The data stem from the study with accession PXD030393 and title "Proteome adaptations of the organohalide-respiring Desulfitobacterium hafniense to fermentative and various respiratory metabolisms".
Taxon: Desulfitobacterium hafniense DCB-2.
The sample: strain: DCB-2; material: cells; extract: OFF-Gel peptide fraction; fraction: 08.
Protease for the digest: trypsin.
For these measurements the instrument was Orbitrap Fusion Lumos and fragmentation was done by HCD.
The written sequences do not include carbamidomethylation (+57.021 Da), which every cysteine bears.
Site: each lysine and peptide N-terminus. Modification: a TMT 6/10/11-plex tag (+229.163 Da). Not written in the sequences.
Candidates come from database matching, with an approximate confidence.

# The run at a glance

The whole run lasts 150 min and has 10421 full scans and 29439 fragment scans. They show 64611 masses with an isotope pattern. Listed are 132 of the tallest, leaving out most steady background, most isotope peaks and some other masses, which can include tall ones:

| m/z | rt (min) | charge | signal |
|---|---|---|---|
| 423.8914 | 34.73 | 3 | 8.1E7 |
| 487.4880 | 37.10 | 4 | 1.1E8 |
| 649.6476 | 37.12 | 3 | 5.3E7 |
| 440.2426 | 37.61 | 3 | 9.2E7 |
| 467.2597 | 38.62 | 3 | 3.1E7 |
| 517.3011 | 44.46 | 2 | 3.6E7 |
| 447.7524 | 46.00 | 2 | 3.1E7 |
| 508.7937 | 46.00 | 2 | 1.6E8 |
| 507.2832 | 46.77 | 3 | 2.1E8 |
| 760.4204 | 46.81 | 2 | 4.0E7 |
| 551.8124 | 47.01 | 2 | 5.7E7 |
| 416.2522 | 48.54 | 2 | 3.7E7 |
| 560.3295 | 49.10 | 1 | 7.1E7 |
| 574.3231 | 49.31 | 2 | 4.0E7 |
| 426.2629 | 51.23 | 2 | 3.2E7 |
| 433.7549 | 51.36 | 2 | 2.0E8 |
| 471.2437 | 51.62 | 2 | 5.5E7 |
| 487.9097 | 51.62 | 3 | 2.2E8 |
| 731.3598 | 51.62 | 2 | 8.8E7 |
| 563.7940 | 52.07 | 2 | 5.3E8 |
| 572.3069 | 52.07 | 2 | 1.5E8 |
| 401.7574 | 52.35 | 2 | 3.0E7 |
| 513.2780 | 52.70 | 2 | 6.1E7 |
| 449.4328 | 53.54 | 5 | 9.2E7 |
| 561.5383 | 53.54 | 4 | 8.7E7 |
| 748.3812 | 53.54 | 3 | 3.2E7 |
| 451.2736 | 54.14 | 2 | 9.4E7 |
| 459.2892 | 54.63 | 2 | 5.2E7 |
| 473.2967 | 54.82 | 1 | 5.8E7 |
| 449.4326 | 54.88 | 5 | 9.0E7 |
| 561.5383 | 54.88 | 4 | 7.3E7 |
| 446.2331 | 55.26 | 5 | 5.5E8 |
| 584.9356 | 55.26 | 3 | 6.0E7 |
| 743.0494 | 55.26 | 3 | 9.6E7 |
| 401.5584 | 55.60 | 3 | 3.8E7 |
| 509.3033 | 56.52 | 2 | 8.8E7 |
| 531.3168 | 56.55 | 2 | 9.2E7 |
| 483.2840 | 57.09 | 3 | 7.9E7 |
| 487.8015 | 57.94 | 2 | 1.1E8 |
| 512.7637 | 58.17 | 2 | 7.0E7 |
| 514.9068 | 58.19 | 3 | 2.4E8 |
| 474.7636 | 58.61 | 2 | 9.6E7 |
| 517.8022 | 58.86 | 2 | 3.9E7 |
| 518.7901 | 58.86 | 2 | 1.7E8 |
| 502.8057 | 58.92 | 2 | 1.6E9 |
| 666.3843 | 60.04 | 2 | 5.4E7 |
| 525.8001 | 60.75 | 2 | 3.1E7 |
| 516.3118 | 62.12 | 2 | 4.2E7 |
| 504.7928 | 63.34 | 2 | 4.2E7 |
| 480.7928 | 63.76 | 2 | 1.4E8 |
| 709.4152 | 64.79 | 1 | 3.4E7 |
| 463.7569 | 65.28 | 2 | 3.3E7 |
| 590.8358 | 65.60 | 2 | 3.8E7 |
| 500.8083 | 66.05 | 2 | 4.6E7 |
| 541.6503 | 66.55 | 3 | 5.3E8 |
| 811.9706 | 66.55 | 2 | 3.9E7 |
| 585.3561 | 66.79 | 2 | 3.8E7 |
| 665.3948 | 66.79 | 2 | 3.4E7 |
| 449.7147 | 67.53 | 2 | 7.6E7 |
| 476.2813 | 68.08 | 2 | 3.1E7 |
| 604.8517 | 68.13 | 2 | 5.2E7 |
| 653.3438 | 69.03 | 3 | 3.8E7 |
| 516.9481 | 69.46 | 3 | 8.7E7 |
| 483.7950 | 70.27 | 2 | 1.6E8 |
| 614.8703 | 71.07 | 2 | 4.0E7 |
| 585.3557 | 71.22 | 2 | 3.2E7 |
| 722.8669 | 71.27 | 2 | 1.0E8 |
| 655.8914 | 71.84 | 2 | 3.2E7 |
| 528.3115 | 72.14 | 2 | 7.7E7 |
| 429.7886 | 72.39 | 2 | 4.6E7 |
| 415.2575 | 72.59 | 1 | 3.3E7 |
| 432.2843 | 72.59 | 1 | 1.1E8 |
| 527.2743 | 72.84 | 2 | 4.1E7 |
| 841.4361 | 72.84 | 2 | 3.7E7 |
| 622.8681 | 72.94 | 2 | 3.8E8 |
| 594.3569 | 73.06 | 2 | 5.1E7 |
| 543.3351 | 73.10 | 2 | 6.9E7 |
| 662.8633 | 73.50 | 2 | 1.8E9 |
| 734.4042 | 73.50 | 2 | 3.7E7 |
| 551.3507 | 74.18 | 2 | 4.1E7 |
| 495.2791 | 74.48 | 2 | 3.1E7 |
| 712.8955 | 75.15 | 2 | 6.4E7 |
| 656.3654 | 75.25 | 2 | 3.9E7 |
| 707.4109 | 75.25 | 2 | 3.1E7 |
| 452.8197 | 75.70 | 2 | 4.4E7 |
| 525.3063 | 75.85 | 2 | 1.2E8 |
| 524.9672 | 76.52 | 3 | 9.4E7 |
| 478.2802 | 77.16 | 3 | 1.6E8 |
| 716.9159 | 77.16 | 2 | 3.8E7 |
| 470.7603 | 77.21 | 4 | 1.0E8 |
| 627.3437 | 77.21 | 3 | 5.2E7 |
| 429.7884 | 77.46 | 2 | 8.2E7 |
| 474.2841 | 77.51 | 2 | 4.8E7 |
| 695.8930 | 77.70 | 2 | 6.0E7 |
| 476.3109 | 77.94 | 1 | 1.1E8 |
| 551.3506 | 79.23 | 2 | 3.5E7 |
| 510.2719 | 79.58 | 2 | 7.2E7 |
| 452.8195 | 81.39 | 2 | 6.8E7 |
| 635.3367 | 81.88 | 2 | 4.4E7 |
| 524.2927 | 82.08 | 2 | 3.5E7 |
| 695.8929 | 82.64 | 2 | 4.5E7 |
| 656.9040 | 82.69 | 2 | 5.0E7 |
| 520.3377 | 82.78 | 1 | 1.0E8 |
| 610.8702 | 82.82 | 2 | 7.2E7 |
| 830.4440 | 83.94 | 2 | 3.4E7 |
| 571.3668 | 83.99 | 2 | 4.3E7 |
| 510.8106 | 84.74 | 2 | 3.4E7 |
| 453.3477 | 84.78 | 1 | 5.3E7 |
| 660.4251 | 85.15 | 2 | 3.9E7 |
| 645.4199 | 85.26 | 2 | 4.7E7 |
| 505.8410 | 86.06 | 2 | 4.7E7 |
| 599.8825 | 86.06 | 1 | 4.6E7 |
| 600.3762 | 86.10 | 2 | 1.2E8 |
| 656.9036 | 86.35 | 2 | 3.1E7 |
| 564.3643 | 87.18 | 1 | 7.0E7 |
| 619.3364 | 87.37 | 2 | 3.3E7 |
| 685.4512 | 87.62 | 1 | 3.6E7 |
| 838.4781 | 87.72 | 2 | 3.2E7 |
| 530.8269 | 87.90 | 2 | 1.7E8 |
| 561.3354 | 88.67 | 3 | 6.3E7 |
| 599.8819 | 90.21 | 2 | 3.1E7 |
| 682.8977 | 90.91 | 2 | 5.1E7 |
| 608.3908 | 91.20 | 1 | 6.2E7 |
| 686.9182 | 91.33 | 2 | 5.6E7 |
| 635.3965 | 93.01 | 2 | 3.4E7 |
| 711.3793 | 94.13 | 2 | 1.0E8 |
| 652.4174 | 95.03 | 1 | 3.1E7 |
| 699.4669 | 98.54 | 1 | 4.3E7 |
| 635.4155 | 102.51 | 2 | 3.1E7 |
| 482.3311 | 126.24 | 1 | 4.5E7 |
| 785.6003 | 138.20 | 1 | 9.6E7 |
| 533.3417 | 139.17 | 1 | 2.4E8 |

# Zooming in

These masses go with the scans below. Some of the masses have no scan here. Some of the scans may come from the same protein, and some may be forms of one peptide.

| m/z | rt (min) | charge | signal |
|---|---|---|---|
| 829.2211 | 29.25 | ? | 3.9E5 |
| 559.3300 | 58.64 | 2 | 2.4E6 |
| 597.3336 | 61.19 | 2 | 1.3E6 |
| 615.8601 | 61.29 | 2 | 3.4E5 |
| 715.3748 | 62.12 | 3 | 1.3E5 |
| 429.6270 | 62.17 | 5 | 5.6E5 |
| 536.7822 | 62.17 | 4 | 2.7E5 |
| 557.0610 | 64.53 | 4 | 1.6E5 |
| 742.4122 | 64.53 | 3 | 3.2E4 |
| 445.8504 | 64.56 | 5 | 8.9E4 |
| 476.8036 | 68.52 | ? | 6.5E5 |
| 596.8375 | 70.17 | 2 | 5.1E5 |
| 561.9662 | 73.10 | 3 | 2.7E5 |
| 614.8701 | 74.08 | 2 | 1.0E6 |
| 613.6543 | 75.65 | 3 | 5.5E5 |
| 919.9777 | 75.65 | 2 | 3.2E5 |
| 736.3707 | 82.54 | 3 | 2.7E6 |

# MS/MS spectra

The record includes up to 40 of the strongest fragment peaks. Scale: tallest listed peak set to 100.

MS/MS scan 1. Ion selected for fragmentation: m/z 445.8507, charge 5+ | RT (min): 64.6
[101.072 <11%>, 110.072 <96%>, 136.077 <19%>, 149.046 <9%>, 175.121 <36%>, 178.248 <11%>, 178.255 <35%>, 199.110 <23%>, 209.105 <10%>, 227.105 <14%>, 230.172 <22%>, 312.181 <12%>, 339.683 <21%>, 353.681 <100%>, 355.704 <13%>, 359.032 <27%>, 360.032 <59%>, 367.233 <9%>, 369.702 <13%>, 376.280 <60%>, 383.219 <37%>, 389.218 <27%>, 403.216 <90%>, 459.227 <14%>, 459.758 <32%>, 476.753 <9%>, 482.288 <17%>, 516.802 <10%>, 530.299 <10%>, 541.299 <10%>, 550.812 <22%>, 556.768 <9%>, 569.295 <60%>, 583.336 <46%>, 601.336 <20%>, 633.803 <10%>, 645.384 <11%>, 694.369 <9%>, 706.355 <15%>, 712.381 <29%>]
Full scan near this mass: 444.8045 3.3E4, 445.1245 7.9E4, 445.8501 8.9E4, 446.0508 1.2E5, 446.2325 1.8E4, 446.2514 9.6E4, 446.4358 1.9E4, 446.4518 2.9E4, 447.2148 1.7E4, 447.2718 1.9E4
ID: DSHHVILSAVQPETVAHR
ID confidence: high
Source protein: Putative regulatory protein Dhaf_3895 (Dhaf_3895, B8FSC3)
Identified fragments:
| m/z | ion |
|---|---|
| 101.07 | immonium Q |
| 110.07 | immonium H |
| 175.12 | y1 |
| 199.11 | int(PE-CO) |
| 209.11 | int(AH) |
| 227.11 | int(PE) |
| 230.17 | whole tag |
| 312.18 | y2 |
| 353.68 | b4²⁺ |
| 383.22 | y3 |
| 403.22 | b5²⁺ |
| 459.76 | b6²⁺ |
| 482.29 | y4 |
| 541.30 | a3 |
| 550.81 | b8-H2O²⁺ |
| 569.30 | b3 |
| 583.34 | y5 |
| 694.37 | y6-H2O |
| 706.36 | b4 |
| 712.38 | y6 |

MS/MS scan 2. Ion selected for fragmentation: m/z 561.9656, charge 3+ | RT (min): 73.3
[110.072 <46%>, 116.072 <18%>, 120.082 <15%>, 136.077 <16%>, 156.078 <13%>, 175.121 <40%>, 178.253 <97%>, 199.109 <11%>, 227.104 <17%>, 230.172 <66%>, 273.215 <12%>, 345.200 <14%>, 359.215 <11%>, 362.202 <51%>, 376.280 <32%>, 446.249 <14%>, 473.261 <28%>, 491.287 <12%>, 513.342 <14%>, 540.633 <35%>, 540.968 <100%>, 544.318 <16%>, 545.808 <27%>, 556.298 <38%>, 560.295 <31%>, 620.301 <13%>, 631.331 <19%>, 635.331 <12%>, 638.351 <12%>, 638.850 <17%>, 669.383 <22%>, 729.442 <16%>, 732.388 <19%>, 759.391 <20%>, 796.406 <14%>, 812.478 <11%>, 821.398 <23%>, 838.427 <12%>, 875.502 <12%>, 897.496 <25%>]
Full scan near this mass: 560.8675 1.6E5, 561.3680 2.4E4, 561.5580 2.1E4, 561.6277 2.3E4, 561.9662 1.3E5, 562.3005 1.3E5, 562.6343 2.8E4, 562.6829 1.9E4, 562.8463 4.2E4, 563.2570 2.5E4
ID: DAGM(+15.99)LIDATYGRR
ID confidence: high
Source protein: Putative regulatory protein Dhaf_3895 (Dhaf_3895, B8FSC3)
Identified fragments:
| m/z | ion |
|---|---|
| 136.08 | immonium Y |
| 175.12 | y1 |
| 230.17 | whole tag |
| 345.20 | b1 |
| 362.20 | y6²⁺ |
| 473.26 | b3 |
| 540.63 | p-CH4SO³⁺ |
| 556.30 | b4-CH4SO |
| 620.30 | b4 |
| 635.33 | y5-NH3 |
| 669.38 | b5-CH4SO |
| 821.40 | y7-NH3 |
| 838.43 | y7 |
| 897.50 | b7-CH4SO |

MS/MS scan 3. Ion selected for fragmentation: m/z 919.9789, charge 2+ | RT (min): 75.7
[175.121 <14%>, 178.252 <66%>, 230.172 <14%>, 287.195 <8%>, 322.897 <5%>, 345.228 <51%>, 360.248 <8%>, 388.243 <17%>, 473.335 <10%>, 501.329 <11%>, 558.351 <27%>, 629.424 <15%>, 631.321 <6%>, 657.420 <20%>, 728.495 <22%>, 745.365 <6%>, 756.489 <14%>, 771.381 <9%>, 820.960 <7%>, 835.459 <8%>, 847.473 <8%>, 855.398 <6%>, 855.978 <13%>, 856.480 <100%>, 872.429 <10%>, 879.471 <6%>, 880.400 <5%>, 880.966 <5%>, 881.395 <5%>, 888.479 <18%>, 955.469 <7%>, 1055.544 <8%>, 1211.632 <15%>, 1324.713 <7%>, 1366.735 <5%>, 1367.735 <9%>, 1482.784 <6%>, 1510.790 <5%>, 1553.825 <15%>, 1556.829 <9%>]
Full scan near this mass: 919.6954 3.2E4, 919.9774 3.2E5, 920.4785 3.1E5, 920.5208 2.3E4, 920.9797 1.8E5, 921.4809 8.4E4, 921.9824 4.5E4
ID: GTLGVVM(+15.99)TGM(+15.99)GNDGLR
ID confidence: high
Source protein: Protein-glutamate methylesterase/protein-glutamine glutaminase (cheB, Q24T61)
Identified fragments:
| m/z | ion |
|---|---|
| 175.12 | y1 |
| 230.17 | whole tag |
| 287.20 | b1 |
| 345.23 | y3 |
| 360.25 | a2 |
| 388.24 | b2 |
| 473.34 | a3 |
| 501.33 | b3 |
| 558.35 | b4 |
| 629.42 | a5 |
| 631.32 | y6 |
| 657.42 | b5 |
| 728.50 | a6 |
| 756.49 | b6 |
| 771.38 | y8-CH4SO |
| 872.43 | y9-CH4SO |

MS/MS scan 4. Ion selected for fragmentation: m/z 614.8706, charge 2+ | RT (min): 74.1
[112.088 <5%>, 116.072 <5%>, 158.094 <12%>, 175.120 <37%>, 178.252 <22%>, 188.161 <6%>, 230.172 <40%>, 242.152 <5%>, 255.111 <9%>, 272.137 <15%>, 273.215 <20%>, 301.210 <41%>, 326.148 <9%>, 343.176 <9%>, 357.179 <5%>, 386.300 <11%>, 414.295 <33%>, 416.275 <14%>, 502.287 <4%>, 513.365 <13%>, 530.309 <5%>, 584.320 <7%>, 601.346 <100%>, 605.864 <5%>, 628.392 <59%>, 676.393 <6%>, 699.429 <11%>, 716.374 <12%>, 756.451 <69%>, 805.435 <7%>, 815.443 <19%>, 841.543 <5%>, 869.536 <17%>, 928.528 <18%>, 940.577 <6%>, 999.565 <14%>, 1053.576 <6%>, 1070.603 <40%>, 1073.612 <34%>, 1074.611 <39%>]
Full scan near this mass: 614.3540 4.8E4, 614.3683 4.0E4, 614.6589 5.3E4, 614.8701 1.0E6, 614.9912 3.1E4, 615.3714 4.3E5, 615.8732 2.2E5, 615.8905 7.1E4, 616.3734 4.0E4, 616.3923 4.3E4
ID: AIVDAGLANR
ID confidence: high
Source protein: Protein-glutamate methylesterase/protein-glutamine glutaminase (cheB, Q24T61)
Identified fragments:
| m/z | ion |
|---|---|
| 112.09 | immonium R-NH3 |
| 158.09 | y1-NH3 |
| 175.12 | y1 |
| 230.17 | whole tag |
| 242.15 | int(AGL) |
| 272.14 | y2-NH3 |
| 273.22 | a1 |
| 301.21 | b1 |
| 343.18 | y3-NH3 |
| 357.18 | int(DAGL) |
| 386.30 | a2 |
| 414.30 | b2 |
| 513.37 | b3 |
| 530.31 | y5 |
| 584.32 | y6-NH3 |
| 601.35 | y6 |
| 605.86 | p-H2O²⁺ |
| 628.39 | b4 |
| 699.43 | b5 |
| 716.37 | y7 |
| 756.45 | b6 |
| 815.44 | y8 |
| 841.54 | a7 |
| 869.54 | b7 |
| 928.53 | y9 |
| 940.58 | b8 |

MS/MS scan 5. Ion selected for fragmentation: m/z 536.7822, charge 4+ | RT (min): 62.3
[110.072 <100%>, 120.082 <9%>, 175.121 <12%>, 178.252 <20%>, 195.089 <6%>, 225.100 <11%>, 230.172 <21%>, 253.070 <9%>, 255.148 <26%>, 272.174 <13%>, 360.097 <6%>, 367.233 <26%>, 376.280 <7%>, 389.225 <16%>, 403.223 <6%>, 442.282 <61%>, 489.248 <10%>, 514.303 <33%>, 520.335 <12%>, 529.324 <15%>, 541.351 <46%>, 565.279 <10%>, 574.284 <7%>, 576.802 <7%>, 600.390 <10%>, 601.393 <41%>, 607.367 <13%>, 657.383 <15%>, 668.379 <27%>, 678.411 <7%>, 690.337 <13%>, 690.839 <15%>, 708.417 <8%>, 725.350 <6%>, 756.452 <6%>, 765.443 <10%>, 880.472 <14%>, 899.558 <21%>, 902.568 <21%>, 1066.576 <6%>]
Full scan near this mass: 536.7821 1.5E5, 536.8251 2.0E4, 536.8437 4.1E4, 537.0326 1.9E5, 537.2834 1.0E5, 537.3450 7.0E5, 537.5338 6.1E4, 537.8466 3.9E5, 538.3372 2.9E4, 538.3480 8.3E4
ID: HFPGHGDTSVDSHVGLPR
ID confidence: high
Source protein: Glycoside hydrolase family 3 domain protein (Dhaf_1089, B8FZS5)
Identified fragments:
| m/z | ion |
|---|---|
| 110.07 | immonium H |
| 120.08 | immonium F |
| 175.12 | y1 |
| 195.09 | int(GH) |
| 225.10 | int(SH) |
| 230.17 | whole tag |
| 255.15 | y2-NH3 |
| 272.17 | y2 |
| 367.23 | b1 |
| 403.22 | b5²⁺ |
| 442.28 | y4 |
| 489.25 | b7²⁺ |
| 514.30 | b2 |
| 541.35 | y5 |
| 574.28 | b9-H2O²⁺ |
| 668.38 | b4 |
| 678.41 | y6 |
| 690.34 | b11²⁺ |
| 690.84 | b11²⁺ M+1 |
| 765.44 | y7 |
| 880.47 | y8 |
| 1066.58 | y10 |

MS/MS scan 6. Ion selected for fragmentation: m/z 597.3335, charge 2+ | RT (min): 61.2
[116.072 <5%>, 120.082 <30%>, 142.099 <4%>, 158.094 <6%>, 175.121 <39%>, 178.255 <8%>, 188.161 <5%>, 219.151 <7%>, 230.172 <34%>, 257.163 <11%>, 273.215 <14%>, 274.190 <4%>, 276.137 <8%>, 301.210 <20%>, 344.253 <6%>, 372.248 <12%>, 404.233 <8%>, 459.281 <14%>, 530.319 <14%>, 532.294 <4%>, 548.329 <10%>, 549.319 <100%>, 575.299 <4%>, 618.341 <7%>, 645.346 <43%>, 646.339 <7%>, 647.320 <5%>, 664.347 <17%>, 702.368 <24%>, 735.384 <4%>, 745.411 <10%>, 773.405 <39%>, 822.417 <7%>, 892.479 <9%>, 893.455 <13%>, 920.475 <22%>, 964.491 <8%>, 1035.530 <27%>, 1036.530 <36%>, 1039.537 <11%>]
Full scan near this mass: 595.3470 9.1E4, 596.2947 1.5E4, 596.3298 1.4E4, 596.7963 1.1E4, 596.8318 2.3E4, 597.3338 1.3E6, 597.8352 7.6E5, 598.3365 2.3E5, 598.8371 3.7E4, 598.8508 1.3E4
ID: AASAN(+0.98)GAFVR
ID confidence: high
Source protein: Putative cell wall binding repeat 2-containing protein (Dhaf_2155, B8FS51)
Identified fragments:
| m/z | ion |
|---|---|
| 120.08 | immonium F |
| 158.09 | y1-NH3 |
| 175.12 | y1 |
| 230.17 | whole tag |
| 257.16 | y2-NH3 |
| 273.22 | a1 |
| 274.19 | y2 |
| 276.14 | int(GAF) |
| 301.21 | b1 |
| 344.25 | a2 |
| 372.25 | b2 |
| 404.23 | y3-NH3 |
| 459.28 | b3 |
| 530.32 | b4 |
| 532.29 | y5-NH3 |
| 549.32 | y5 |
| 645.35 | b5 |
| 647.32 | y6-NH3 |
| 664.35 | y6 |
| 702.37 | b6 |
| 735.38 | y7 |
| 745.41 | a7 |
| 773.41 | b7 |
| 822.42 | y8 |
| 892.48 | a8 |
| 893.46 | y9 |
| 920.48 | b8 |

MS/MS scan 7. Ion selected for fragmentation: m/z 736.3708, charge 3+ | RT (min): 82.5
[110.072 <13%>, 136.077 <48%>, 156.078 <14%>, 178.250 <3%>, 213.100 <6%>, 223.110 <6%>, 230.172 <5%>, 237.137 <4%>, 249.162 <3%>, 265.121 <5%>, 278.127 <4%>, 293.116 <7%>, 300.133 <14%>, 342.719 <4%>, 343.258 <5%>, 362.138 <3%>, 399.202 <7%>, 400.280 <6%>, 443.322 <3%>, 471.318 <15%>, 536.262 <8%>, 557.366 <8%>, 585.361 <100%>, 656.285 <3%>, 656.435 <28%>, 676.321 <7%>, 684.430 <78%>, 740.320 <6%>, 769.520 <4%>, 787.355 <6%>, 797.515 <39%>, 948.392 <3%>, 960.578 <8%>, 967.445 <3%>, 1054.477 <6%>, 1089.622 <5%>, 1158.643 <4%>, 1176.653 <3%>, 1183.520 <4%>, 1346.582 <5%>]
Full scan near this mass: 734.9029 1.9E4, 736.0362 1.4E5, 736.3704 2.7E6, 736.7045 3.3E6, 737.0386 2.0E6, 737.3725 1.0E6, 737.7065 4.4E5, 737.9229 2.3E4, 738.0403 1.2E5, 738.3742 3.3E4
ID: LGANVIYESYQGM(+15.99)HVSGH
ID confidence: high
Source protein: Ribonuclease J (rnj, B8FQY7)
Identified fragments:
| m/z | ion |
|---|---|
| 110.07 | immonium H |
| 136.08 | immonium Y |
| 156.08 | y1 |
| 213.10 | y2 |
| 230.17 | whole tag |
| 237.14 | int(HV) |
| 265.12 | int(YE-CO) |
| 293.12 | int(YE) |
| 300.13 | y3 |
| 343.26 | b1 |
| 399.20 | y4 |
| 400.28 | b2 |
| 443.32 | a3 |
| 471.32 | b3 |
| 536.26 | y5 |
| 557.37 | a4 |
| 585.36 | b4 |
| 656.44 | a5 |
| 676.32 | y7-CH4SO |
| 684.43 | b5 |
| 740.32 | y7 |
| 769.52 | a6 |
| 797.52 | b6 |
| 960.58 | b7 |
| 967.45 | y9-CH4SO |
| 1054.48 | y10-CH4SO |
| 1089.62 | b8 |
| 1158.64 | b9-H2O |
| 1176.65 | b9 |
| 1183.52 | y11-CH4SO |
| 1346.58 | y12-CH4SO |

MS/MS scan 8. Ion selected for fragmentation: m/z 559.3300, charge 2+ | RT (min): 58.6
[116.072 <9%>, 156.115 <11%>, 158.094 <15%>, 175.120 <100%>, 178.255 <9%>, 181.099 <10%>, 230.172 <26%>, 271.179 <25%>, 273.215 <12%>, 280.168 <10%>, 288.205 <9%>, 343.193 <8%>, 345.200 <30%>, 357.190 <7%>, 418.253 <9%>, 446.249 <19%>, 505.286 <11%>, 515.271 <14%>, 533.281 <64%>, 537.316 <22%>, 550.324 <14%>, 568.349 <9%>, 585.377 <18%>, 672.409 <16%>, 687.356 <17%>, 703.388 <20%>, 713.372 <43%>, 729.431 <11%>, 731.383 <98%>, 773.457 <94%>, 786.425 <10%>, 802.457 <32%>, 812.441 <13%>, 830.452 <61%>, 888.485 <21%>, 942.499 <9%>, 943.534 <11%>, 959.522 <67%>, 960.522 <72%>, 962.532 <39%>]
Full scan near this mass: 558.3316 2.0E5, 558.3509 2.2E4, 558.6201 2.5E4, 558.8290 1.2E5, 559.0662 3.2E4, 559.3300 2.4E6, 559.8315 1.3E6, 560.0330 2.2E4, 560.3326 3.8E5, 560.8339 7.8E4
ID: DTSPTVIR
ID confidence: high
Source protein: Ig domain protein group 2 domain protein (Dhaf_1849, B8FQK0)
Identified fragments:
| m/z | ion |
|---|---|
| 158.09 | y1-NH3 |
| 175.12 | y1 |
| 230.17 | whole tag |
| 271.18 | y2-NH3 |
| 288.21 | y2 |
| 345.20 | b1 |
| 418.25 | a2 |
| 446.25 | b2 |
| 505.29 | a3 |
| 515.27 | b3-H2O |
| 533.28 | b3 |
| 550.32 | p-H2O²⁺ |
| 568.35 | y5-NH3 |
| 585.38 | y5 |
| 672.41 | y6 |
| 703.39 | a5 |
| 713.37 | b5-H2O |
| 731.38 | b5 |
| 773.46 | y7 |
| 802.46 | a6 |
| 812.44 | b6-H2O |
| 830.45 | b6 |
| 943.53 | b7 |

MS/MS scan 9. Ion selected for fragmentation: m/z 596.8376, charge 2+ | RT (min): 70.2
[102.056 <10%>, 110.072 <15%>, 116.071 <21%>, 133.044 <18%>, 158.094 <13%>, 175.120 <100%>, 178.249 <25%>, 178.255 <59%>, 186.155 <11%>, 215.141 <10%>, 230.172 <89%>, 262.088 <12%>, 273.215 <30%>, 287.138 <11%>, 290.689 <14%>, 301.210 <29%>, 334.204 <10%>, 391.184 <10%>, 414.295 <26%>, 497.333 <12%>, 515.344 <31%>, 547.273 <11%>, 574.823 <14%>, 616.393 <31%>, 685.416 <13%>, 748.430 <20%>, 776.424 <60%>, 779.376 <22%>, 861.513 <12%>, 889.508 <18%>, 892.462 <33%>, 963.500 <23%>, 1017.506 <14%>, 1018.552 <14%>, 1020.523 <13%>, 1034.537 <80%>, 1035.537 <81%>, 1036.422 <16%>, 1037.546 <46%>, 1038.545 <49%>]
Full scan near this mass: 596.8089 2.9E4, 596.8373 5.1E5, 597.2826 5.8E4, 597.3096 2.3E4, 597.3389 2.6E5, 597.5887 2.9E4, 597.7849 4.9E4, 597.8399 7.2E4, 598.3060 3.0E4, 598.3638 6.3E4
ID: ALTTCLER
ID confidence: high
Source protein: DNA topoisomerase (ATP-hydrolyzing) (Dhaf_2676, B8FW90)
Identified fragments:
| m/z | ion |
|---|---|
| 102.06 | immonium E |
| 133.04 | immonium C(cam) |
| 158.09 | y1-NH3 |
| 175.12 | y1 |
| 230.17 | whole tag |
| 273.22 | a1 |
| 287.14 | y2-NH3 |
| 301.21 | b1 |
| 414.30 | b2 |
| 497.33 | b3-H2O |
| 515.34 | b3 |
| 616.39 | b4 |
| 748.43 | a5 |
| 776.42 | b5 |
| 779.38 | y6 |
| 861.51 | a6 |
| 889.51 | b6 |
| 892.46 | y7 |
| 1018.55 | b7 |

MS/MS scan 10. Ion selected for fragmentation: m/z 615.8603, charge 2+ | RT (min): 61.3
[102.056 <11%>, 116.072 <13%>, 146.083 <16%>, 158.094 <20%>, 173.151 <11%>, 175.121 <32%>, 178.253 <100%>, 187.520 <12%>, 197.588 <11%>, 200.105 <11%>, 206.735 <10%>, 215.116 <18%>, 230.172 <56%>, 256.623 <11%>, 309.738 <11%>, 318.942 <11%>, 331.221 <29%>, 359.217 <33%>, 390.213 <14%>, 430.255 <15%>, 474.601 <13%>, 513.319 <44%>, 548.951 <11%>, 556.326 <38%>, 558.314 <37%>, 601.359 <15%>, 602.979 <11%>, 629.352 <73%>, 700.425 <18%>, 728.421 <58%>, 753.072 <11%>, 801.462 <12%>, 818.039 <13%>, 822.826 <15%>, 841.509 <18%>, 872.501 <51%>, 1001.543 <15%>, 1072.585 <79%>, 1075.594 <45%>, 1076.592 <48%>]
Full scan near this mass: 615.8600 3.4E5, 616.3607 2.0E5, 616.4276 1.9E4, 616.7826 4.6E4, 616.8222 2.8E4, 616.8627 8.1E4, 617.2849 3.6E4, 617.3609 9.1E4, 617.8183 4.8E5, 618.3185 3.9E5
ID: EAGAAVIGTGR
ID confidence: high
Source protein: Malate dehydrogenase (Oxaloacetate-decarboxylating) (NADP(+)) (Dhaf_0902, B8FY78)
Identified fragments:
| m/z | ion |
|---|---|
| 102.06 | immonium E |
| 158.09 | y1-NH3 |
| 175.12 | y1 |
| 200.11 | int(AGA) |
| 215.12 | y2-NH3 |
| 230.17 | whole tag |
| 331.22 | a1 |
| 359.22 | b1 |
| 390.21 | y4 |
| 430.26 | b2 |
| 558.31 | b4 |
| 601.36 | a5 |
| 629.35 | b5 |
| 700.43 | a6 |
| 728.42 | b6 |
| 801.46 | y9 |
| 841.51 | b7 |
| 872.50 | y10 |

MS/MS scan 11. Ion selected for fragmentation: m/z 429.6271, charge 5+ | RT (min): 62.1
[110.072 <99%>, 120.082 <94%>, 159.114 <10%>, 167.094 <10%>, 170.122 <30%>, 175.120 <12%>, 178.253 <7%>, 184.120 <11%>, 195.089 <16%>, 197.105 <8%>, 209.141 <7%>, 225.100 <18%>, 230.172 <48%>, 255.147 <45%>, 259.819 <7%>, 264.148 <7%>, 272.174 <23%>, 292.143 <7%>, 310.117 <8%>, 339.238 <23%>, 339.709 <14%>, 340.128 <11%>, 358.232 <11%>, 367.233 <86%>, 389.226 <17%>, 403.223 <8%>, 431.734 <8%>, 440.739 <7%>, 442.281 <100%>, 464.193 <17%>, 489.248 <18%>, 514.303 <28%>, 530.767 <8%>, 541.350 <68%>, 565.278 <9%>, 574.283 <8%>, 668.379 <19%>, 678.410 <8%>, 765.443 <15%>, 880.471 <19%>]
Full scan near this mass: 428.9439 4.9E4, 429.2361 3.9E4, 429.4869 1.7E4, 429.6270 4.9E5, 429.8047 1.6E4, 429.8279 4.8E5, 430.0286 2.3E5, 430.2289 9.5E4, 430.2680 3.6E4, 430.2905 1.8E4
Same neutral mass as scan 5, at another charge and at about the same time. The peaks in common include scan 5's b7²⁺, y1, y2, y4, y5, y6, y7 and y8.
ID: HFPGHGDTSVDSHVGLPR
ID confidence: high
Source protein: Glycoside hydrolase family 3 domain protein (Dhaf_1089, B8FZS5)
Identified fragments:
| m/z | ion |
|---|---|
| 110.07 | immonium H |
| 120.08 | immonium F |
| 167.09 | int(GH-CO) |
| 175.12 | y1 |
| 184.12 | b1²⁺ |
| 195.09 | int(GH) |
| 197.11 | int(SH-CO) |
| 225.10 | int(SH) |
| 230.17 | whole tag |
| 255.15 | y2-NH3 |
| 272.17 | y2 |
| 292.14 | int(PGH) |
| 310.12 | int(HGD) |
| 339.24 | a1 |
| 339.71 | y6²⁺ |
| 340.13 | int(DSH) |
| 367.23 | b1 |
| 403.22 | b5²⁺ |
| 431.73 | b6²⁺ |
| 440.74 | y8²⁺ |
| 442.28 | y4 |
| 464.19 | int(PGHGD) |
| 489.25 | b7²⁺ |
| 514.30 | b2 |
| 530.77 | b8-H2O²⁺ |
| 541.35 | y5 |
| 574.28 | b9-H2O²⁺ |
| 668.38 | b4 |
| 678.41 | y6 |
| 765.44 | y7 |
| 880.47 | y8 |

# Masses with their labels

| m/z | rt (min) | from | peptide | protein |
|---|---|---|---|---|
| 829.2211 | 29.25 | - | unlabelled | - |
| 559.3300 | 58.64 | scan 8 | DTSPTVIR | Ig domain protein group 2 domain protein (B8FQK0) |
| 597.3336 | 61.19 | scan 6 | AASAN(+0.98)GAFVR | Putative cell wall binding repeat 2-containing protein (B8FS51) |
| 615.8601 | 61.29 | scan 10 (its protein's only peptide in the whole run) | EAGAAVIGTGR | Malate dehydrogenase (Oxaloacetate-decarboxylating) (NADP(+)) (B8FY78) (rests on one peptide) |
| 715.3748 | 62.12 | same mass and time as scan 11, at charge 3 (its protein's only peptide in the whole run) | HFPGHGDTSVDSHVGLPR | Glycoside hydrolase family 3 domain protein (B8FZS5) (rests on one peptide) |
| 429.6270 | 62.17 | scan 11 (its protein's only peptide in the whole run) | HFPGHGDTSVDSHVGLPR | Glycoside hydrolase family 3 domain protein (B8FZS5) (rests on one peptide) |
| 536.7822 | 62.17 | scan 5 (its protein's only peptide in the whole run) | HFPGHGDTSVDSHVGLPR | Glycoside hydrolase family 3 domain protein (B8FZS5) (rests on one peptide) |
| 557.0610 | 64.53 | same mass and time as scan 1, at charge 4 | DSHHVILSAVQPETVAHR | Dhaf_3895 |
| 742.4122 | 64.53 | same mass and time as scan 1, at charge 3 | DSHHVILSAVQPETVAHR | Dhaf_3895 |
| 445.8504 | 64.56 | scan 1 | DSHHVILSAVQPETVAHR | Dhaf_3895 |
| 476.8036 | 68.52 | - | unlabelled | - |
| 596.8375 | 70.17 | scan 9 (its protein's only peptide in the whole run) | ALTTCLER | DNA topoisomerase (ATP-hydrolyzing) (B8FW90) (rests on one peptide) |
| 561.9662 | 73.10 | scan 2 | DAGM(+15.99)LIDATYGRR | Dhaf_3895 |
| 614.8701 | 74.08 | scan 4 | AIVDAGLANR | cheB |
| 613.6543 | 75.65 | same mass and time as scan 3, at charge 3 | GTLGVVM(+15.99)TGM(+15.99)GNDGLR | cheB |
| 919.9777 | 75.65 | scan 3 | GTLGVVM(+15.99)TGM(+15.99)GNDGLR | cheB |
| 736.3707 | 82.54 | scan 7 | LGANVIYESYQGM(+15.99)HVSGH | rnj |

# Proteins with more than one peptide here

- Scans 1 and 2: 2 peptides of Putative regulatory protein Dhaf_3895 (Dhaf_3895, B8FSC3). These scans cover residues 39-51 and 59-76 of its 91 residues.
- Scans 3 and 4: 2 peptides of Protein-glutamate methylesterase/protein-glutamine glutaminase (cheB, Q24T61). These scans cover residues 322-337 and 365-374 of its 392 residues.